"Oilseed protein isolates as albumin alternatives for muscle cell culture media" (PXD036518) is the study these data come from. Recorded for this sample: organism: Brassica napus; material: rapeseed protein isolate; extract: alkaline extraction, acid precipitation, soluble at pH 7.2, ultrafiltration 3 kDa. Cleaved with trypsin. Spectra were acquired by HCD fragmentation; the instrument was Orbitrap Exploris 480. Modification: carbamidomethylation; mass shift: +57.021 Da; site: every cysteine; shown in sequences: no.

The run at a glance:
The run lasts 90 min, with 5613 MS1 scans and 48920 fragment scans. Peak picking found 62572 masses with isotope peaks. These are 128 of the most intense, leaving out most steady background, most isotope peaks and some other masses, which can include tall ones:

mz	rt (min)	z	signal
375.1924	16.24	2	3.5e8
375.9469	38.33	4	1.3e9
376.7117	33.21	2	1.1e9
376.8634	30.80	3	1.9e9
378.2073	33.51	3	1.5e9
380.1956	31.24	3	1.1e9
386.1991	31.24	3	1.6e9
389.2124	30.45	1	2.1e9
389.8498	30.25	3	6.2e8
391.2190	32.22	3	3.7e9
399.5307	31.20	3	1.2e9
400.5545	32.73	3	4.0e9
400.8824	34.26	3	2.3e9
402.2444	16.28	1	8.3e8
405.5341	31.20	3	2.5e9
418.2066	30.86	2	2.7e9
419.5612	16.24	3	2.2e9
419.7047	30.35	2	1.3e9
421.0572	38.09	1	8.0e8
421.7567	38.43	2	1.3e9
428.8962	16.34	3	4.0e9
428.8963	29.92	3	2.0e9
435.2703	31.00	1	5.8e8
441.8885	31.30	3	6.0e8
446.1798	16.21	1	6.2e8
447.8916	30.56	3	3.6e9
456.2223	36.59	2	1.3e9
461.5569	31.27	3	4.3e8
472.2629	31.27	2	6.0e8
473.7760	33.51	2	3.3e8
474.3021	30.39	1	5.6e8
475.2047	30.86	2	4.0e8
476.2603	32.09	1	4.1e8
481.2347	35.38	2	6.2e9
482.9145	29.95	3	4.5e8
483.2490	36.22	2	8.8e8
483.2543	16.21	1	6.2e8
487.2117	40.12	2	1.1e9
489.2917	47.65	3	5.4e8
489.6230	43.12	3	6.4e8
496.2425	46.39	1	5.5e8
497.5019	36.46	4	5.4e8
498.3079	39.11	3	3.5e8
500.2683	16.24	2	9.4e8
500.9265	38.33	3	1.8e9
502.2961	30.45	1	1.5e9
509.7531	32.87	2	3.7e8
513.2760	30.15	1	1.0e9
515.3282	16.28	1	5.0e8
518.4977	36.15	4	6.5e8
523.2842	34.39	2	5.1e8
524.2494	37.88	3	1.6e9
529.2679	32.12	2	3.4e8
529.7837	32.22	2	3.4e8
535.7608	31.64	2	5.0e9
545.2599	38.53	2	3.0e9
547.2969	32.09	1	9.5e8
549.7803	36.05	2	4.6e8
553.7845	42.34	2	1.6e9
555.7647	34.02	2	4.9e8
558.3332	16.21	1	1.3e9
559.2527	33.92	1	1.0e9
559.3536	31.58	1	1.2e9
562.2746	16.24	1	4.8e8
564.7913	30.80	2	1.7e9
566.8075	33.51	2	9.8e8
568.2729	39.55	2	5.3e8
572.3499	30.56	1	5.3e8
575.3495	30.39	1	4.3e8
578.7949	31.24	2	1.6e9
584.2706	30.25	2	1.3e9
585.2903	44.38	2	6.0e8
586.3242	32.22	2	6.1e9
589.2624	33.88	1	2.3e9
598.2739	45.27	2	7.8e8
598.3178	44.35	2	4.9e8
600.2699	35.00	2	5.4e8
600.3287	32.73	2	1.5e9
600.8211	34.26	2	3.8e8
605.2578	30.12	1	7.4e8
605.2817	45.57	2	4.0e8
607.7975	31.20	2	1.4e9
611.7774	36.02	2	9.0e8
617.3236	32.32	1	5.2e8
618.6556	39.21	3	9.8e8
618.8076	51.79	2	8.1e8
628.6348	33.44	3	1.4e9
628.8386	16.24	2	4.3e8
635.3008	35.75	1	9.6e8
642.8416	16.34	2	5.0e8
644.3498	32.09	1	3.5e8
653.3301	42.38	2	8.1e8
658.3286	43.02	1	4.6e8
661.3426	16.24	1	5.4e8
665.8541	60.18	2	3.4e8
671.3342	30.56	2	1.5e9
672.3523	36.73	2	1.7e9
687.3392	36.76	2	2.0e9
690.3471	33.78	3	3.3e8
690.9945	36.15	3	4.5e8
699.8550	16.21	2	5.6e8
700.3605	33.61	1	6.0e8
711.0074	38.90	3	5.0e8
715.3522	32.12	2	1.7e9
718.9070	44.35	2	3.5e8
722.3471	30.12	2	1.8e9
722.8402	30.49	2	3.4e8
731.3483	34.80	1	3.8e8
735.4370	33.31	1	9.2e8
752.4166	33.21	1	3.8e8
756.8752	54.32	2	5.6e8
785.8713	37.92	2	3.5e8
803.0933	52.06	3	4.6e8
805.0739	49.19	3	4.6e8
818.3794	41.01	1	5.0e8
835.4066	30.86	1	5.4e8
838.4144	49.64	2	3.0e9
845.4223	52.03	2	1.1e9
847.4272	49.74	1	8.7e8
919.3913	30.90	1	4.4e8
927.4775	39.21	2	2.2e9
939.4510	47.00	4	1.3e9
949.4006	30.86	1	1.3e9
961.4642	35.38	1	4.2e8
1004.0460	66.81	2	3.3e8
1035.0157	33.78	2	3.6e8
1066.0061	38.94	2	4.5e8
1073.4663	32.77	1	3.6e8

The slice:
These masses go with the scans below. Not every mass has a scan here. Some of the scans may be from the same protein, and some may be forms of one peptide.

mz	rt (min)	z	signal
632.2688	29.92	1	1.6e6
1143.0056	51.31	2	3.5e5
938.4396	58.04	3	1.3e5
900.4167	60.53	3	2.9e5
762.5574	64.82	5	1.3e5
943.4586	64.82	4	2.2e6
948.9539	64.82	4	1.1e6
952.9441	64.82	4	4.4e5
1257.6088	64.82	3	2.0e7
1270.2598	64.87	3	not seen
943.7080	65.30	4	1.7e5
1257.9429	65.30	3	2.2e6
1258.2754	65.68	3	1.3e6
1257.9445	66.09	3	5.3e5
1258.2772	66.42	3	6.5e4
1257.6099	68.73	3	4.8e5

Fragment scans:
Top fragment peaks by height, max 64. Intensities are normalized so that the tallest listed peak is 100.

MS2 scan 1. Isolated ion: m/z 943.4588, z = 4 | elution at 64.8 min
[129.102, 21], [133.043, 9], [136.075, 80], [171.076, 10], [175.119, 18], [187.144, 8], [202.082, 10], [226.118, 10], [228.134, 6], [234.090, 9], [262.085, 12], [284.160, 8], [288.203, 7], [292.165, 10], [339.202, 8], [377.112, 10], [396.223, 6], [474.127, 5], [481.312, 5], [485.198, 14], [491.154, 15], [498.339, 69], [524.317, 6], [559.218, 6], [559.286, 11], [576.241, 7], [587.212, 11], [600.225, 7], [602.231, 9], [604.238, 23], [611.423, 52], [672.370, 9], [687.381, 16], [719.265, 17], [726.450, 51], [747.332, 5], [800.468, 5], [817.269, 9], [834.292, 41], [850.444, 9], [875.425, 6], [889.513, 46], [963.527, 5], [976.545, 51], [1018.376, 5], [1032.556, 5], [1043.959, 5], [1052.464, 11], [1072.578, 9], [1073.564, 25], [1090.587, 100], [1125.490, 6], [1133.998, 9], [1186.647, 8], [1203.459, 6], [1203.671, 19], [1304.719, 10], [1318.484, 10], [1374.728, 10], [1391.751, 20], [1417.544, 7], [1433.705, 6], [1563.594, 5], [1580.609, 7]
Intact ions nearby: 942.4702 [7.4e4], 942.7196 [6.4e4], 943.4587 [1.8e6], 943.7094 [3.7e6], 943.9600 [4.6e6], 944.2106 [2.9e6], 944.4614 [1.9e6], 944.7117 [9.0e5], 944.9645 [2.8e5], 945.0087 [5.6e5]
Assignments:
1090.587  y9
136.075  immonium Y
498.339  y4
611.423  y5
726.450  y6
976.545  y8
889.513  y7
834.292  b7
1073.564  y9-NH3
604.238  b5
1391.751  y12
1203.671  y10
175.119  y1
719.265  b6
491.154  b4
485.198  int. PSNAD
262.085  b2
559.286  int. PQLGY
587.212  b5-NH3
1052.464  b19++
1374.728  y12-NH3
1318.484  b12
202.082  int. SN
377.112  b3
292.165  int. YK
1304.719  y11
226.118  int. PQ
1133.998  b20++
133.043  a1
234.090  a2
1072.578  y9-H2O
672.370  int. PQLGYI
817.269  b7-NH3
1186.647  y10-NH3
339.202  int. PQL
1417.544  b13
288.203  y2
576.241  a5
1580.609  b14
396.223  int. PQLG
228.134  int. NL
1125.490  b20-NH3++
1203.459  b11
474.127  b4-NH3
1018.376  b9
481.312  y4-NH3
1043.959  b19-NH3++
1563.594  b14-NH3
Peptide call: CTDNLDDPSNADVYKPQLGYISTLNSYDLPILR (0.99)

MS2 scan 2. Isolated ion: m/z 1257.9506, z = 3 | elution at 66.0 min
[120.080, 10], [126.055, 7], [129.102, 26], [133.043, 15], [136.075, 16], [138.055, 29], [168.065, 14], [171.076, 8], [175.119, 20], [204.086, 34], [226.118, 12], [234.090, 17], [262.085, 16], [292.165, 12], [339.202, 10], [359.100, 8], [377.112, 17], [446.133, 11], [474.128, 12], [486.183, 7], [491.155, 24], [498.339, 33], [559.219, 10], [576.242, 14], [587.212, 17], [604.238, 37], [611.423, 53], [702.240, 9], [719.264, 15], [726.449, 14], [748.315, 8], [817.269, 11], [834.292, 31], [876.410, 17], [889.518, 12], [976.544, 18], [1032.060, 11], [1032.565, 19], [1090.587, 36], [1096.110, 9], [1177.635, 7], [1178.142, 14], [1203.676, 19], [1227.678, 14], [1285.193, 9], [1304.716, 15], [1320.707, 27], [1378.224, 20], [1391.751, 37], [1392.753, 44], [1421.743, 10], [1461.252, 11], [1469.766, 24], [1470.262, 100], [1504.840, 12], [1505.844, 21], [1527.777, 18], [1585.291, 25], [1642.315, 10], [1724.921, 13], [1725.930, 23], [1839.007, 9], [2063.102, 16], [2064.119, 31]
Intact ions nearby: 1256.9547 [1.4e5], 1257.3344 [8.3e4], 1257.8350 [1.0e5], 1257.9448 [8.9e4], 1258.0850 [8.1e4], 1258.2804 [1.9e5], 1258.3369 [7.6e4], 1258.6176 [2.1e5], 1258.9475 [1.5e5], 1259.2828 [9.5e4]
Assignments:
611.423  y5
1392.753  y12 isotope
1391.751  y12
604.238  b5
1090.587  y9
498.339  y4
834.292  b7
2064.119  y18 isotope
491.155  b4
1725.930  y15 isotope
1505.844  y13 isotope
175.119  y1
1032.565  y18++ isotope
1203.676  y10
976.544  y8
587.212  b5-NH3
377.112  b3
234.090  a2
262.085  b2
2063.102  y18
136.075  immonium Y
1304.716  y11
133.043  a1
719.264  b6
726.449  y6
576.242  a5
1178.142  y20++ isotope
1724.921  y15
889.518  y7
1504.840  y13
226.118  int. PQ
292.165  int. YK
474.128  b4-NH3
1032.060  y18++
817.269  b7-NH3
339.202  int. PQL
702.240  b6-NH3
1096.110  y19++
359.100  b3-H2O
1177.635  y20++
Peptide call: CTDNLDDPSNADVYKPQLGYISTLNSYDLPILR selected as M+1 (0.45); CTDNLDDPSN[Deamidated]ADVYKPQLGYISTLNSYDLPILR (0.15); something else (0.40)
A deamidated peptide is hard to tell from a heavier isotope of the unmodified one.

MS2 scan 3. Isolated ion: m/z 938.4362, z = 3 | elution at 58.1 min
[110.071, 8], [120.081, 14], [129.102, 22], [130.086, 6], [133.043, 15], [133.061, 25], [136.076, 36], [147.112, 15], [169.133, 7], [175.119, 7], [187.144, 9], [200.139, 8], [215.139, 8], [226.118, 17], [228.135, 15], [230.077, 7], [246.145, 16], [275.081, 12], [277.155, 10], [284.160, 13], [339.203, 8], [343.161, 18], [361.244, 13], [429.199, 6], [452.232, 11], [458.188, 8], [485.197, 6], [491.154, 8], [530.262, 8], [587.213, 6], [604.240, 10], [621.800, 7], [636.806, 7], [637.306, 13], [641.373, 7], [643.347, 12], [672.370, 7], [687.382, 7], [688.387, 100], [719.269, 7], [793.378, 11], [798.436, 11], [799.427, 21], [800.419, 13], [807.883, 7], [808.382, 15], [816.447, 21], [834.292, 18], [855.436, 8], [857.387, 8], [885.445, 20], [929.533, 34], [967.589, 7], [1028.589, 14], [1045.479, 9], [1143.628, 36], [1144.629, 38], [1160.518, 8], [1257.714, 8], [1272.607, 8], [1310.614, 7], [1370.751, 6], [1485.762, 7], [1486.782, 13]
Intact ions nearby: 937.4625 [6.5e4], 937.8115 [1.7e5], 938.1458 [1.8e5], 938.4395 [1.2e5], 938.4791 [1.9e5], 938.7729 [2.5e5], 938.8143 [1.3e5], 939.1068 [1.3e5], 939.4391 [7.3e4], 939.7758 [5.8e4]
Relative to scan 1, this peptide measures about 957.52 Da lighter. Recurring here: that scan's b4, b5, b6 and b7. Shifted by that mass: that scan's y10 to 246.145 (y2 here).
Assignments:
136.076  immonium Y
133.061  y1
834.292  b7
246.145  y2
228.135  y2-H2O
133.043  a1
604.240  b5
491.154  b4
719.269  b6
587.213  b5-NH3
Peptide call: CTDNLDDPSNADVYKPQLGYISTLN (0.90)

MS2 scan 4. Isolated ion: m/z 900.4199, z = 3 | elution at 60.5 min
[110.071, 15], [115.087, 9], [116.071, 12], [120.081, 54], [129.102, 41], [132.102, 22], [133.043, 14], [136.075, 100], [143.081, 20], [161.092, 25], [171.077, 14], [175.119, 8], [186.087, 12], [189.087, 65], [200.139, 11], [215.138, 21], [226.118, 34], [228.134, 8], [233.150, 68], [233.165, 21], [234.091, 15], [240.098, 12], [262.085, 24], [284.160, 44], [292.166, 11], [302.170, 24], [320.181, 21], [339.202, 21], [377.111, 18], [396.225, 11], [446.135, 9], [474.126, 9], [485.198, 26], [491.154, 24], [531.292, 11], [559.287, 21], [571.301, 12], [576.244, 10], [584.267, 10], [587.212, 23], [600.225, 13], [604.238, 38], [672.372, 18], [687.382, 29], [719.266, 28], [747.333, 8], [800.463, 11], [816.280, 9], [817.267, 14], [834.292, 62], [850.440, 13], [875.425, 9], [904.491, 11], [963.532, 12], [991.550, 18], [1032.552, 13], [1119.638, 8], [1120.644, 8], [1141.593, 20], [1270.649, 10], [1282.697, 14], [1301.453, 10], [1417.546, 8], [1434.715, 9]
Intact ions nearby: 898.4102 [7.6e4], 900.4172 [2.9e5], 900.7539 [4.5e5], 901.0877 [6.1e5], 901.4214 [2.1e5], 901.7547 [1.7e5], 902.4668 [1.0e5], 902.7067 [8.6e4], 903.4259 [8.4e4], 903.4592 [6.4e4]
Against scan 3, the neutral mass is about 114.05 Da lighter. The peaks in common include that scan's b4, b5, b6 and b7.
Assignments:
136.075  immonium Y
233.150  y2
189.087  int. ST
834.292  b7
604.238  b5
226.118  int. PQ
719.266  b6
485.198  int. PSNAD
161.092  int. ST-CO
491.154  b4
302.170  y3-H2O
262.085  b2
587.212  b5-NH3
132.102  y1
559.287  int. PQLGY
320.181  y3
339.202  int. PQL
215.138  y2-H2O
991.550  y9
672.372  int. PQLGYI
377.111  b3
234.091  a2
1282.697  y11
817.267  b7-NH3
171.077  int. ST-H2O
133.043  a1
186.087  int. NA
200.139  int. NL-CO
292.166  int. YK
396.225  int. PQLG
1301.453  b12-NH3
584.267  int. PSNADV
576.244  a5
474.126  b4-NH3
816.280  b7-H2O
1120.644  y10 isotope
1119.638  y10
1417.546  b13
228.134  int. NL
Peptide call: CTDNLDDPSNADVYKPQLGYISTL (0.99)

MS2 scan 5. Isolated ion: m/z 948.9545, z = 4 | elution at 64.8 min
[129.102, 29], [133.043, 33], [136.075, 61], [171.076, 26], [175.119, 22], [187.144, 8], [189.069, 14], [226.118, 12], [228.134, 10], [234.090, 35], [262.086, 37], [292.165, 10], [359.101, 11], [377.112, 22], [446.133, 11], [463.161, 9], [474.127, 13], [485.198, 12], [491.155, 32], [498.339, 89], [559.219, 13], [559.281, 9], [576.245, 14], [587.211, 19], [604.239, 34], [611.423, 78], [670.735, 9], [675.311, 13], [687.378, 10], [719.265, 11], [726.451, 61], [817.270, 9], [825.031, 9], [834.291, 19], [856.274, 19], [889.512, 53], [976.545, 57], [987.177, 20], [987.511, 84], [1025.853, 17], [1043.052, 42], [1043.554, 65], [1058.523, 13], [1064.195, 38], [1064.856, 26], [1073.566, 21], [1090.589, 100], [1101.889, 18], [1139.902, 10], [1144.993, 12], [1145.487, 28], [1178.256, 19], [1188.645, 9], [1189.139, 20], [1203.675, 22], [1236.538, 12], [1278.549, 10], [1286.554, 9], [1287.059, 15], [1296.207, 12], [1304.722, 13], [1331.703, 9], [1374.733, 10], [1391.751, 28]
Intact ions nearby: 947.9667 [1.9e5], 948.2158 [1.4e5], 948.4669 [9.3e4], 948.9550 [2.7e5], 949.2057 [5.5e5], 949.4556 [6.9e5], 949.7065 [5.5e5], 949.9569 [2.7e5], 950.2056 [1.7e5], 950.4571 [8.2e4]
Assignments: none made
Peptide call: unidentified

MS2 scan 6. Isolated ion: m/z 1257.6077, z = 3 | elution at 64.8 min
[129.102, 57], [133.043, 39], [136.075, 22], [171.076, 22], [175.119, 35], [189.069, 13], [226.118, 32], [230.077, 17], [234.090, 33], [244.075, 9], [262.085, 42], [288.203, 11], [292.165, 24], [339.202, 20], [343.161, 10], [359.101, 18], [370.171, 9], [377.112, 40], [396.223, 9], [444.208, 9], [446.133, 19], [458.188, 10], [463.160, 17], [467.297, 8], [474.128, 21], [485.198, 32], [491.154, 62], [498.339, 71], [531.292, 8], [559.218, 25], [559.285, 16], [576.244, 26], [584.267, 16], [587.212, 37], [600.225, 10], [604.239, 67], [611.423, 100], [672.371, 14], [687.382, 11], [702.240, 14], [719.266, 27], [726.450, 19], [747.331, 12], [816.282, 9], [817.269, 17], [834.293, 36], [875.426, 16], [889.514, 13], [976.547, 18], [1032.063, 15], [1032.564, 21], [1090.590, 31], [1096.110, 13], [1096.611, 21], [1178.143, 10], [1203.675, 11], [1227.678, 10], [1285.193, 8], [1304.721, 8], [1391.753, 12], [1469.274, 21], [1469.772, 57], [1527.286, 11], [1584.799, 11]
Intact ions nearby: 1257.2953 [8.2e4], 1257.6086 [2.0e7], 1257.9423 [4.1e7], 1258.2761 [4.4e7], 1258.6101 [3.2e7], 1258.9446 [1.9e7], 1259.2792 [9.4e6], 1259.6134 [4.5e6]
The same neutral mass as scan 1, in a different charge state and at about the same time. Recurring here: scan 1's y5, y6, y7, y8, y9, y10, y11 and y12.
Assignments:
611.423  y5
498.339  y4
604.239  b5
491.154  b4
1469.772  y26++ isotope
262.085  b2
377.112  b3
133.043  a1
587.212  b5-NH3
834.293  b7
175.119  y1
234.090  a2
226.118  int. PQ
485.198  int. PSNAD
1090.590  y9
719.266  b6
576.244  a5
292.165  int. YK
136.075  immonium Y
474.128  b4-NH3
1096.611  y19++ isotope
1032.564  y18++ isotope
1469.274  y26++
339.202  int. PQL
726.450  y6
976.547  y8
359.101  b3-H2O
817.269  b7-NH3
463.160  a4
230.077  int. DN
559.285  int. PQLGY
584.267  int. PSNADV
1032.063  y18++
672.371  int. PQLGYI
702.240  b6-NH3
889.514  y7
1096.110  y19++
1391.753  y12
1203.675  y10
288.203  y2
343.161  int. DNL
458.188  int. DNLD
370.171  int. PSNA
816.282  b7-H2O
444.208  int. TDNL
396.223  int. PQLG
244.075  b2-H2O
1304.721  y11
467.297  int. KPQL
Peptide call: CTDNLDDPSNADVYKPQLGYISTLNSYDLPILR (0.99)

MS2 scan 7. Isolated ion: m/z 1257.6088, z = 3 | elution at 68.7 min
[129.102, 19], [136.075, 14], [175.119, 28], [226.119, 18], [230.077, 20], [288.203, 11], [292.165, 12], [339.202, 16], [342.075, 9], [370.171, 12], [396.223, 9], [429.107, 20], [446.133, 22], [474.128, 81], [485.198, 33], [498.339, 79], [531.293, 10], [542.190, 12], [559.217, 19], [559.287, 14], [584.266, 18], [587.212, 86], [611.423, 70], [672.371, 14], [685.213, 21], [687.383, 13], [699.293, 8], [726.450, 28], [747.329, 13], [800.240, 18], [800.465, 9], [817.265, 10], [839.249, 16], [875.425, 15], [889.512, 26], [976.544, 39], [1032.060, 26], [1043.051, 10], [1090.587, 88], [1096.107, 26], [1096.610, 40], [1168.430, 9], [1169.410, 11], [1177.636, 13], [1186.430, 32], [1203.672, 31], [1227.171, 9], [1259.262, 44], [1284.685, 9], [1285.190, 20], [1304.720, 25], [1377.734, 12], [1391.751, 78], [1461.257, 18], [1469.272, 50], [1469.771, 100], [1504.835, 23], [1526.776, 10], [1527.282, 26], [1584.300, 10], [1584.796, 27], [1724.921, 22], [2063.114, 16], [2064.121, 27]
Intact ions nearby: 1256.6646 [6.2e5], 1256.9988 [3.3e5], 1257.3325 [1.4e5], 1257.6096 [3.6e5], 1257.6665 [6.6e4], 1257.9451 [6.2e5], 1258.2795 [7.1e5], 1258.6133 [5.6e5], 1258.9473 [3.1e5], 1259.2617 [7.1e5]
The same neutral mass as scan 1, in a different charge state, but 4 min later. Shared peaks include scan 1's y5, y6, y7, y8, y9, y10, y11 and y12.
Assignments:
1469.771  y26++ isotope
1090.587  y9
587.212  b5-NH3
474.128  b4-NH3
498.339  y4
1391.751  y12
611.423  y5
1469.272  y26++
1096.610  y19++ isotope
976.544  y8
485.198  int. PSNAD
1186.430  b11-NH3
1203.672  y10
175.119  y1
726.450  y6
1584.796  y28++ isotope
2064.121  y18 isotope
889.512  y7
1032.060  y18++
1096.107  y19++
1527.282  y27++ isotope
1304.720  y11
1504.835  y13
1724.921  y15
1285.190  y22++ isotope
230.077  int. DN
584.266  int. PSNADV
226.119  int. PQ
2063.114  y18
339.202  int. PQL
559.287  int. PQLGY
136.075  immonium Y
672.371  int. PQLGYI
1177.636  y20++
292.165  int. YK
370.171  int. PSNA
288.203  y2
817.265  b7-NH3
1526.776  y27++
1584.300  y28++
1284.685  y22++
1227.171  y21++
396.223  int. PQLG
Peptide call: CTDNLDDPSNADVYKPQLGYISTLNSYDLPILR (0.99)

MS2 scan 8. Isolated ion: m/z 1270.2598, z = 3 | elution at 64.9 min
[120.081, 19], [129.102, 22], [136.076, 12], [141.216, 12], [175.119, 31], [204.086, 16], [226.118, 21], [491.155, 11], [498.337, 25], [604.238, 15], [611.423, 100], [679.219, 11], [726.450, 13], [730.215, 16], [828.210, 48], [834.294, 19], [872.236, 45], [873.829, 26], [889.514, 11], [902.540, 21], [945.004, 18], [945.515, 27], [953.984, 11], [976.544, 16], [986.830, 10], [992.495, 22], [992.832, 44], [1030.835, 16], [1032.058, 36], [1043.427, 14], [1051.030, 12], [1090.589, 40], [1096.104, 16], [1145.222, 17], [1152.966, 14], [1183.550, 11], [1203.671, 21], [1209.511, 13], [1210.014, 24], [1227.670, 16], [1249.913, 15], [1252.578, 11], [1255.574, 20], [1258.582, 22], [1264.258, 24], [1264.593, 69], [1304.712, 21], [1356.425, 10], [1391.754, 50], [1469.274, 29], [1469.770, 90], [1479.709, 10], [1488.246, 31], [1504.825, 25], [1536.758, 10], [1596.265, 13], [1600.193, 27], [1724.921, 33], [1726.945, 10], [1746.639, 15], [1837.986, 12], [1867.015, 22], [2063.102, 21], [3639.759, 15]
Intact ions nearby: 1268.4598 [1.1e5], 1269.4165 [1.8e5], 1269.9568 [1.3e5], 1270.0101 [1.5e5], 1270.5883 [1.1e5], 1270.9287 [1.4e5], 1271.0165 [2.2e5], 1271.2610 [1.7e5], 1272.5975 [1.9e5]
Relative to scan 1, this peptide measures about 37.95 Da heavier. Recurring here: scan 1's y5, y6, y7, y8, y9, y10, y11 and y12. Shifted by that mass, divided by the ion's charge: that scan's b7 to 872.236, b12 to 1356.425, b20++ to 1152.966.
Assignments:
611.423  y5
1469.770  y26++ isotope
1264.593  p-NH3+++
1391.754  y12
872.236  b7
1090.589  y9
1032.058  y18++
1724.921  y15
175.119  y1
1469.274  y26++
873.829  b15++
498.337  y4
1504.825  y13
1264.258  p-H2O+++
1210.014  b21++ isotope
2063.102  y18
1304.712  y11
226.118  int. PQ
1203.671  y10
1096.104  y19++
976.544  y8
1746.639  b15
604.238  b5
1152.966  b20++
1209.511  b21++
726.450  y6
1837.986  y16
136.076  immonium Y
889.514  y7
491.155  b4
1356.425  b12
1536.758  y27-H2O++
Peptide call: CTDNLDDPSNADVYKPQLGYISTLNSYDLPILR plus a calcium ion in place of two protons (+37.947 Da), site not determined (0.90)

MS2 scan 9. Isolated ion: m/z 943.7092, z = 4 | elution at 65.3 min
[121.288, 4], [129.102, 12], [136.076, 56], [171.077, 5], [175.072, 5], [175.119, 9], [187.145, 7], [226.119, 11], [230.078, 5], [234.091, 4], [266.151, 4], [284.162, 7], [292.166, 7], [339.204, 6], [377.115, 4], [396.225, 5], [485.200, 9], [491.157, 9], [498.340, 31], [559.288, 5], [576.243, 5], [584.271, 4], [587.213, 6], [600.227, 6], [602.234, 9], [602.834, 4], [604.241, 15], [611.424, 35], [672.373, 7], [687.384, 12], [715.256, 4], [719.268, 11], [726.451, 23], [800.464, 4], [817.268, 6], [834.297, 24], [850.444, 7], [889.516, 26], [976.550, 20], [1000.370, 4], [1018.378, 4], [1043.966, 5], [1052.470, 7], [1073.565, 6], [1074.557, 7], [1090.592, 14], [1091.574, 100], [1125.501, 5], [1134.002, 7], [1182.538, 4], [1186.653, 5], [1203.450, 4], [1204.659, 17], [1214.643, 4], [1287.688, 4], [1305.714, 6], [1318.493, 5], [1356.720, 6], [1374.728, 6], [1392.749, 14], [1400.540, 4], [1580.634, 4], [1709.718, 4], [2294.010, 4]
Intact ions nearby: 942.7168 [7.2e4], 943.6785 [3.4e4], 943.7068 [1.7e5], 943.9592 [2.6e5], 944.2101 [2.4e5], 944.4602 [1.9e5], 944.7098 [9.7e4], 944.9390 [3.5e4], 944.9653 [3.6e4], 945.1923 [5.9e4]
Relative to scan 1, the neutral mass is about 1.00 Da heavier. Recurring here: that scan's b19++, b20++, y1, y4, y5, y6, y7 and y8. Shifted by that mass: that scan's y9 to 1091.574, y10 to 1204.659, y11 to 1305.714, y12 to 1392.749.
Assignments:
1091.574  y9
136.076  immonium Y
611.424  y5
498.340  y4
889.516  y7
834.297  b7
726.451  y6
976.550  y8
1204.659  y10
604.241  b5
1392.749  y12
226.119  int. PQ
719.268  b6
491.157  b4
175.119  y1
485.200  int. PSNAD
1074.557  y9-NH3
672.373  int. PQLGYI
292.166  int. YK
1134.002  b20++
1052.470  b19++
339.204  int. PQL
1305.714  y11
817.268  b7-NH3
587.213  b5-NH3
1073.565  y9-H2O
1374.728  y12-H2O
1186.653  y10-H2O
230.078  int. DN
396.225  int. PQLG
1043.966  b19-NH3++
1318.493  b12
576.243  a5
559.288  int. PQLGY
1000.370  b9-H2O
377.115  b3
602.834  y10++
1580.634  b14
234.091  a2
1287.688  y11-H2O
1018.378  b9
1400.540  b13-NH3
584.271  int. PSNADV
Peptide call: CTDNLDDPSNADVYKPQLGYISTLN[Deamidated]SYDLPILR (0.98)

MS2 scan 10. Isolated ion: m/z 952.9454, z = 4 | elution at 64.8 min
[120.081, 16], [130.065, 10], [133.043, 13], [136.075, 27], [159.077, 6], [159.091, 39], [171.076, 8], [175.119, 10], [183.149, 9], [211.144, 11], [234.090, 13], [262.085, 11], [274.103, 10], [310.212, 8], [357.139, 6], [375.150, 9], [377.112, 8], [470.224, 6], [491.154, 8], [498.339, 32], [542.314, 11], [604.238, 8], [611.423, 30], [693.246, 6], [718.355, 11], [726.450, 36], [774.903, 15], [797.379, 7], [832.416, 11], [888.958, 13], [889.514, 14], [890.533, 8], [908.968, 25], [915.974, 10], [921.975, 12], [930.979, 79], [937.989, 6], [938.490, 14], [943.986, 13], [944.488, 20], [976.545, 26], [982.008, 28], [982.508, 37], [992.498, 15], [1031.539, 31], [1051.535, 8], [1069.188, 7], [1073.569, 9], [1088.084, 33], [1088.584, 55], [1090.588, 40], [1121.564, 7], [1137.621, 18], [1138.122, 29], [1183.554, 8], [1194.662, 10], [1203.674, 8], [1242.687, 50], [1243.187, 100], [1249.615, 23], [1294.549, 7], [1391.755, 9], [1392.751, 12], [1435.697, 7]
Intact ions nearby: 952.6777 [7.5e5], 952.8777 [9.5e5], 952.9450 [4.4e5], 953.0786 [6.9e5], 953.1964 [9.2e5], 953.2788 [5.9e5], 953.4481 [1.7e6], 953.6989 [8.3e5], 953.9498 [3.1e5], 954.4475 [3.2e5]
Assignments:
1090.588  y9
726.450  y6
498.339  y4
611.423  y5
136.075  immonium Y
976.545  y8
992.498  y26+++
889.514  y7
133.043  a1
234.090  a2
1392.751  y12 isotope
262.085  b2
175.119  y1
1073.569  y9-NH3
1391.755  y12
604.238  b5
491.154  b4
377.112  b3
1203.674  y10
1294.549  b23-H2O++
1069.188  y28+++
Peptide call: CTDNLDDPSNADVYKPQLGYISTLNSYDLPILR with a calcium ion in place of two protons (+37.947 Da); the site is not settled (0.40); something else (0.60)

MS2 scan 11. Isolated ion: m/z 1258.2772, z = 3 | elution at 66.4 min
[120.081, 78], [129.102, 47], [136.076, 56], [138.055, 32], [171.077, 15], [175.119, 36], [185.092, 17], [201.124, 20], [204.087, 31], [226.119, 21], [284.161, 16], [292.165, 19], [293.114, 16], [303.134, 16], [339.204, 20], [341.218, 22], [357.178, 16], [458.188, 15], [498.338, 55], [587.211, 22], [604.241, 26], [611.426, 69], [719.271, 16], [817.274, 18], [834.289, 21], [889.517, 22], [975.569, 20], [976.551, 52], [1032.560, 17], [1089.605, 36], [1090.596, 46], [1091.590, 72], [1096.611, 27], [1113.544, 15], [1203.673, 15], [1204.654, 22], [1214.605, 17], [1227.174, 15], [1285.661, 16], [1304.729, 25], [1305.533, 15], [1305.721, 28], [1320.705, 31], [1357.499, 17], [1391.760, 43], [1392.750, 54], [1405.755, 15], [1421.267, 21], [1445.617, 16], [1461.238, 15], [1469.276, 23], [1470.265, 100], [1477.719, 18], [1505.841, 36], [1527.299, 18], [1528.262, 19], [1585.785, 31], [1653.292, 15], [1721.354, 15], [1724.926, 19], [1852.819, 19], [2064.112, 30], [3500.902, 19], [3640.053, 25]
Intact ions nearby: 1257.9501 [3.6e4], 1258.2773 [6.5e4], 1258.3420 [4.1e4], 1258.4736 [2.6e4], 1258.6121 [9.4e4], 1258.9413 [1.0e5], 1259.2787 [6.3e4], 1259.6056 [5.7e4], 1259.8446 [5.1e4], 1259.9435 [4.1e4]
Assignments:
1470.265  y26++
611.426  y5
136.076  immonium Y
498.338  y4
976.551  y8
1090.596  y9
1391.760  y12
175.119  y1
1320.705  y23++
2064.112  y18
1305.721  y11 isotope
1096.611  y19++
604.241  b5
1304.729  y11
889.517  y7
587.211  b5-NH3
834.289  b7
201.124  int. IS
292.165  int. YK
1724.926  y15
817.274  b7-NH3
185.092  int. PS
1032.560  y18++
719.271  b6
1203.673  y10
458.188  int. DNLD
Peptide call: CTDNLDDPSN[Deamidated]ADVYKPQ[Deamidated]LGYISTLNSYDLPILR (0.45); CTDNLDDPSNADVYKPQLGYISTLN[Deamidated]SYDLPILR selected as M+1 (0.35); CTDNLDDPSN[Deamidated]ADVYKPQLGYISTLN[Deamidated]SYDLPILR (0.05)

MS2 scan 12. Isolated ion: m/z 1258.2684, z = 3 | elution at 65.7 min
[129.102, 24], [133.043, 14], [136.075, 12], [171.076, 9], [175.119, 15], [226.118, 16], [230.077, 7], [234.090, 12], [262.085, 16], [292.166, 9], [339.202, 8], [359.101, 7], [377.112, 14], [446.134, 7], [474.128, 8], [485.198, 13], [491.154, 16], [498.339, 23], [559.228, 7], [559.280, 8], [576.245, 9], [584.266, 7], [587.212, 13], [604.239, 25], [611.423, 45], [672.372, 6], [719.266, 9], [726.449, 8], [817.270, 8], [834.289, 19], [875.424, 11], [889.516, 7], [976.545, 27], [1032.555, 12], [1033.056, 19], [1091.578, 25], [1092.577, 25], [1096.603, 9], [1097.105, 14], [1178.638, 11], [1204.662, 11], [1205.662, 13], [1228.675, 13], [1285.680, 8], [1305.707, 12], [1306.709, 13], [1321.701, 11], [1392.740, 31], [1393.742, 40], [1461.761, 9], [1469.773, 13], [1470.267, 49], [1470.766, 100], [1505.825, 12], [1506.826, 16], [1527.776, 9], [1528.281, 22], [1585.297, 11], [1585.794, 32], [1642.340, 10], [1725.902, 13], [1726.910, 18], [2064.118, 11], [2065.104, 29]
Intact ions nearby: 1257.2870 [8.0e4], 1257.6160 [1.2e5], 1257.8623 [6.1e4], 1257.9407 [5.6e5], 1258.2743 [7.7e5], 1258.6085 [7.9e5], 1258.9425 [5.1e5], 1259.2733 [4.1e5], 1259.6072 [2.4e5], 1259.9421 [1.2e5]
Assignments:
1470.766  y26++ isotope
1470.267  y26++
611.423  y5
1393.742  y12 isotope
1585.794  y28++ isotope
1392.740  y12
976.545  y8
1092.577  y9 isotope
604.239  b5
1091.578  y9
498.339  y4
1528.281  y27++ isotope
1033.056  y18++ isotope
834.289  b7
1726.910  y15 isotope
1506.826  y13 isotope
262.085  b2
226.118  int. PQ
491.154  b4
175.119  y1
133.043  a1
377.112  b3
1097.105  y19++ isotope
587.212  b5-NH3
1205.662  y10 isotope
1306.709  y11 isotope
1725.902  y15
1505.825  y13
1305.707  y11
1032.555  y18++
234.090  a2
136.075  immonium Y
2064.118  y18
1585.297  y28++
1204.662  y10
576.245  a5
719.266  b6
292.166  int. YK
1527.776  y27++
1096.603  y19++
817.270  b7-NH3
474.128  b4-NH3
339.202  int. PQL
726.449  y6
889.516  y7
230.077  int. DN
359.101  b3-H2O
672.372  int. PQLGYI
Peptide call: CTDNLDDPSN[Deamidated]ADVYKPQLGYISTLN[Deamidated]SYDLPILR (0.40); CTDNLDDPSNADVYKPQ[Deamidated]LGYISTLN[Deamidated]SYDLPILR (0.25); something else (0.35)
These differ only in where the modification sits.

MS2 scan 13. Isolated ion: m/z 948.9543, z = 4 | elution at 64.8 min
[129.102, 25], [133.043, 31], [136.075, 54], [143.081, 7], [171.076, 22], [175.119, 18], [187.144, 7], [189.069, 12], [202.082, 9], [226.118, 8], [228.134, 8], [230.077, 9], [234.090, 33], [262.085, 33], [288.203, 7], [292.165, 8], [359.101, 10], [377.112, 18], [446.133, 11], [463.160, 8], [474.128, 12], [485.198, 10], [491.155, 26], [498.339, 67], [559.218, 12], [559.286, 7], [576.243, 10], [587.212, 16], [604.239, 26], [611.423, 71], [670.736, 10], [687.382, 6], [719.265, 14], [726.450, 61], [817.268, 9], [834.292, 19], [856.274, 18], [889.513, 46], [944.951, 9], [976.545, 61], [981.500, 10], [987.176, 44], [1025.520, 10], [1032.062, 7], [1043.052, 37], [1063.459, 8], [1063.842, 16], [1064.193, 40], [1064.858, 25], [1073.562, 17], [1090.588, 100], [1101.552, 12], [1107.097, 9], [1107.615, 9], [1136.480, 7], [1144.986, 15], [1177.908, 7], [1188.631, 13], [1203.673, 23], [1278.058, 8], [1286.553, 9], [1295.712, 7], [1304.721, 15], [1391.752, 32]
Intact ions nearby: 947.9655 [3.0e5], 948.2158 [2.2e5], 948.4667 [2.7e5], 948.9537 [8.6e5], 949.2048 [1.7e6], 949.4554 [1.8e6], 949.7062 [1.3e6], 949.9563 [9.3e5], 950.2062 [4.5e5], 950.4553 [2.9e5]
Assignments: none made
Peptide call: unidentified

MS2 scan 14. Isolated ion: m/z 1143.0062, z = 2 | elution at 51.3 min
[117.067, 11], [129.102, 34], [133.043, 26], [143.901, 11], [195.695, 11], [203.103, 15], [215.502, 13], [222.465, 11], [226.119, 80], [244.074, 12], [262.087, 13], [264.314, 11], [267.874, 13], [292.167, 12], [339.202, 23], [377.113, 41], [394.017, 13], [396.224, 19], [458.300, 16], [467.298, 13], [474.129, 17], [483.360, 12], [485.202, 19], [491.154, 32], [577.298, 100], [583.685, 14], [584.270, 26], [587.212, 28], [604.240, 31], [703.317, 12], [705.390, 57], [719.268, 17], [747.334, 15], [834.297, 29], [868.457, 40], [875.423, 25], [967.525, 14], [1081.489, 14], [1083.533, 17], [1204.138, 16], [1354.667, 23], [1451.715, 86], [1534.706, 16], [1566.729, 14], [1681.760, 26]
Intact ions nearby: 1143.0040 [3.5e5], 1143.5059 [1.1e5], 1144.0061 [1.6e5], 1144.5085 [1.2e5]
Relative to scan 4, the neutral mass is about 414.24 Da lighter. Recurring here: scan 4's b2, b3, b4, b5, b6 and b7. Moved by the same mass: scan 4's y9 to 577.298 (y5 here), y10 to 705.390 (y6 here), y11 to 868.457 (y7 here).
Assignments:
577.298  y5
1451.715  y13
226.119  int. PQ
705.390  y6
377.113  b3
868.457  y7
491.154  b4
604.240  b5
834.297  b7
587.212  b5-NH3
133.043  a1
1681.760  y15
584.270  int. PSNADV
339.202  int. PQL
1354.667  y12
396.224  int. PQLG
485.202  int. PSNAD
719.268  b6
474.129  b4-NH3
1566.729  y14
967.525  y8
467.298  int. KPQL
262.087  b2
244.074  b2-H2O
292.167  int. YK
Peptide call: CTDNLDDPSNADVYKPQLGY (0.99)

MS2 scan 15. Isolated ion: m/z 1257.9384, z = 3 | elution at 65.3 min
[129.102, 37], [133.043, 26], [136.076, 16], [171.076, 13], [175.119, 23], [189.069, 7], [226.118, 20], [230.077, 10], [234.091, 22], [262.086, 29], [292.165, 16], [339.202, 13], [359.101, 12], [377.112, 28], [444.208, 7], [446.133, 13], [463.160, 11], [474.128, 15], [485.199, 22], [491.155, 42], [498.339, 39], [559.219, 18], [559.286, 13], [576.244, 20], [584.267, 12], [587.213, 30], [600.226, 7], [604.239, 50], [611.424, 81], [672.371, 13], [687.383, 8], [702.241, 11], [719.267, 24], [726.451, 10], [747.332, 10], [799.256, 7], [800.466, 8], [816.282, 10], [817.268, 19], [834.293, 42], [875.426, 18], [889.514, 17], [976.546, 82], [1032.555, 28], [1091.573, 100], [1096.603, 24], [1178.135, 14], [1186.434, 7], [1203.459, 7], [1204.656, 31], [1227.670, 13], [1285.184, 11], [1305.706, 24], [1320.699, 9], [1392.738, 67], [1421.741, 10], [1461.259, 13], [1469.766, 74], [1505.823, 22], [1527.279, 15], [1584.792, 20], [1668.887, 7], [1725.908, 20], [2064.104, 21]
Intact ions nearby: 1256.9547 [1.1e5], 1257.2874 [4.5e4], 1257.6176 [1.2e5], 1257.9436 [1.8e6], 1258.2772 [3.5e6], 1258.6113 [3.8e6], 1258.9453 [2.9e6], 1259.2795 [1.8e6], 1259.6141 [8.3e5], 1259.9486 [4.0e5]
Same neutral mass as scan 9, in a different charge state and at about the same time. The peaks in common include that scan's y5, y6, y7, y8, y9, y10, y11 and y12.
Assignments:
1091.573  y9
976.546  y8
611.424  y5
1469.766  y26++
1392.738  y12
604.239  b5
834.293  b7
491.155  b4
498.339  y4
1204.656  y10
587.213  b5-NH3
262.086  b2
377.112  b3
1032.555  y18++
133.043  a1
1305.706  y11
1096.603  y19++
719.267  b6
175.119  y1
485.199  int. PSNAD
1505.823  y13
234.091  a2
2064.104  y18
1725.908  y15
226.118  int. PQ
1584.792  y28++
576.244  a5
817.268  b7-NH3
889.514  y7
136.076  immonium Y
292.165  int. YK
474.128  b4-NH3
1527.279  y27++
1178.135  y20++
339.202  int. PQL
1227.670  y21++
1461.259  y26-NH3++
672.371  int. PQLGYI
559.286  int. PQLGY
584.267  int. PSNADV
359.101  b3-H2O
702.241  b6-NH3
463.160  a4
1285.184  y22++
726.451  y6
230.077  int. DN
816.282  b7-H2O
1320.699  y23++
1203.459  b11
1186.434  b11-NH3
444.208  int. TDNL
1668.887  y14
Peptide call: CTDNLDDPSNADVYKPQLGYISTLN[Deamidated]SYDLPILR (0.99)

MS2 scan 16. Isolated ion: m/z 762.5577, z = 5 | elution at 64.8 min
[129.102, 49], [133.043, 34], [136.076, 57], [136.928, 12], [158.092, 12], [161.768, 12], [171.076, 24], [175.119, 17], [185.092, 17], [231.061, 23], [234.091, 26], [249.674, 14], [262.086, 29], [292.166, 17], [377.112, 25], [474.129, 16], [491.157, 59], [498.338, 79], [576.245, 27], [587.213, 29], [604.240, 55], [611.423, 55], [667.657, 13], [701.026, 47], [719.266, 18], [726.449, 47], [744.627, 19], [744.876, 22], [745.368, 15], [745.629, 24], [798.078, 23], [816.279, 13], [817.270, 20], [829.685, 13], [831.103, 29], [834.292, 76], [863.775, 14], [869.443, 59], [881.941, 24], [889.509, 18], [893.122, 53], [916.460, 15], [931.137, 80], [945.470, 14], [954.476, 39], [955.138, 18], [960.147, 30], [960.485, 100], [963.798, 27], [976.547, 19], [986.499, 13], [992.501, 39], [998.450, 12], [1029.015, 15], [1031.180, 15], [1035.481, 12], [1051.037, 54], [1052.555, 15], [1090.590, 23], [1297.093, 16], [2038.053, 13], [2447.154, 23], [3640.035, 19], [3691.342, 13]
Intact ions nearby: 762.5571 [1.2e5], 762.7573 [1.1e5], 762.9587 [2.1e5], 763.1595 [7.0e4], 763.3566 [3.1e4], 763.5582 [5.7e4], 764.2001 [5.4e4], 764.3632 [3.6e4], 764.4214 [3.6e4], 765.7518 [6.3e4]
Assignments: none made
Peptide call: none found

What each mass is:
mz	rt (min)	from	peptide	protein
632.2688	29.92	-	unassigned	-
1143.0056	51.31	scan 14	CTDNLDDPSNADVYKPQLGY	CRUA (or a close relative)
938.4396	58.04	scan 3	CTDNLDDPSNADVYKPQLGYISTLN	CRUA (or a close relative)
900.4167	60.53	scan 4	CTDNLDDPSNADVYKPQLGYISTL	CRUA (or a close relative)
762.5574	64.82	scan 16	unassigned	-
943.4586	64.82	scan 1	CTDNLDDPSNADVYKPQLGYISTLNSYDLPILR	CRUA (or a close relative)
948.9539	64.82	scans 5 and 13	unassigned	-
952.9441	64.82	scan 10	CTDNLDDPSNADVYKPQLGYISTLNSYDLPILR with a calcium ion in place of two protons (+37.947 Da) (unlocalised) (only a guess)	CRUA (or a close relative), if the peptide is right
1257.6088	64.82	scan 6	CTDNLDDPSNADVYKPQLGYISTLNSYDLPILR	CRUA (or a close relative)
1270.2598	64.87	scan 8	CTDNLDDPSNADVYKPQLGYISTLNSYDLPILR with a calcium ion in place of two protons (+37.947 Da) (unlocalised)	CRUA (or a close relative)
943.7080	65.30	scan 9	CTDNLDDPSNADVYKPQLGYISTLN[Deamidated]SYDLPILR	CRUA (or a close relative)
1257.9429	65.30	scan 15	CTDNLDDPSNADVYKPQLGYISTLN[Deamidated]SYDLPILR	CRUA (or a close relative)
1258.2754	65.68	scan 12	CTDNLDDPSN[Deamidated]ADVYKPQLGYISTLN[Deamidated]SYDLPILR (only a guess)	CRUA (or a close relative), if the peptide is right
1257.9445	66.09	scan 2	CTDNLDDPSNADVYKPQLGYISTLNSYDLPILR selected as M+1 (only a guess)	CRUA (or a close relative), if the peptide is right
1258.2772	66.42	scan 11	CTDNLDDPSN[Deamidated]ADVYKPQ[Deamidated]LGYISTLNSYDLPILR (modification uncertain)	CRUA (or a close relative)
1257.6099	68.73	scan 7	CTDNLDDPSNADVYKPQLGYISTLNSYDLPILR	CRUA (or a close relative)

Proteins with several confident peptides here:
- Scans 1, 3, 4, 6, 7, 8, 9, 11, 14 and 15: 4 peptides of Cruciferin (CRUA, P11090). These scans cover residues 309-341 of its 488 residues. Each could also come from a close relative. Scans 2, 10 and 12 may belong here too.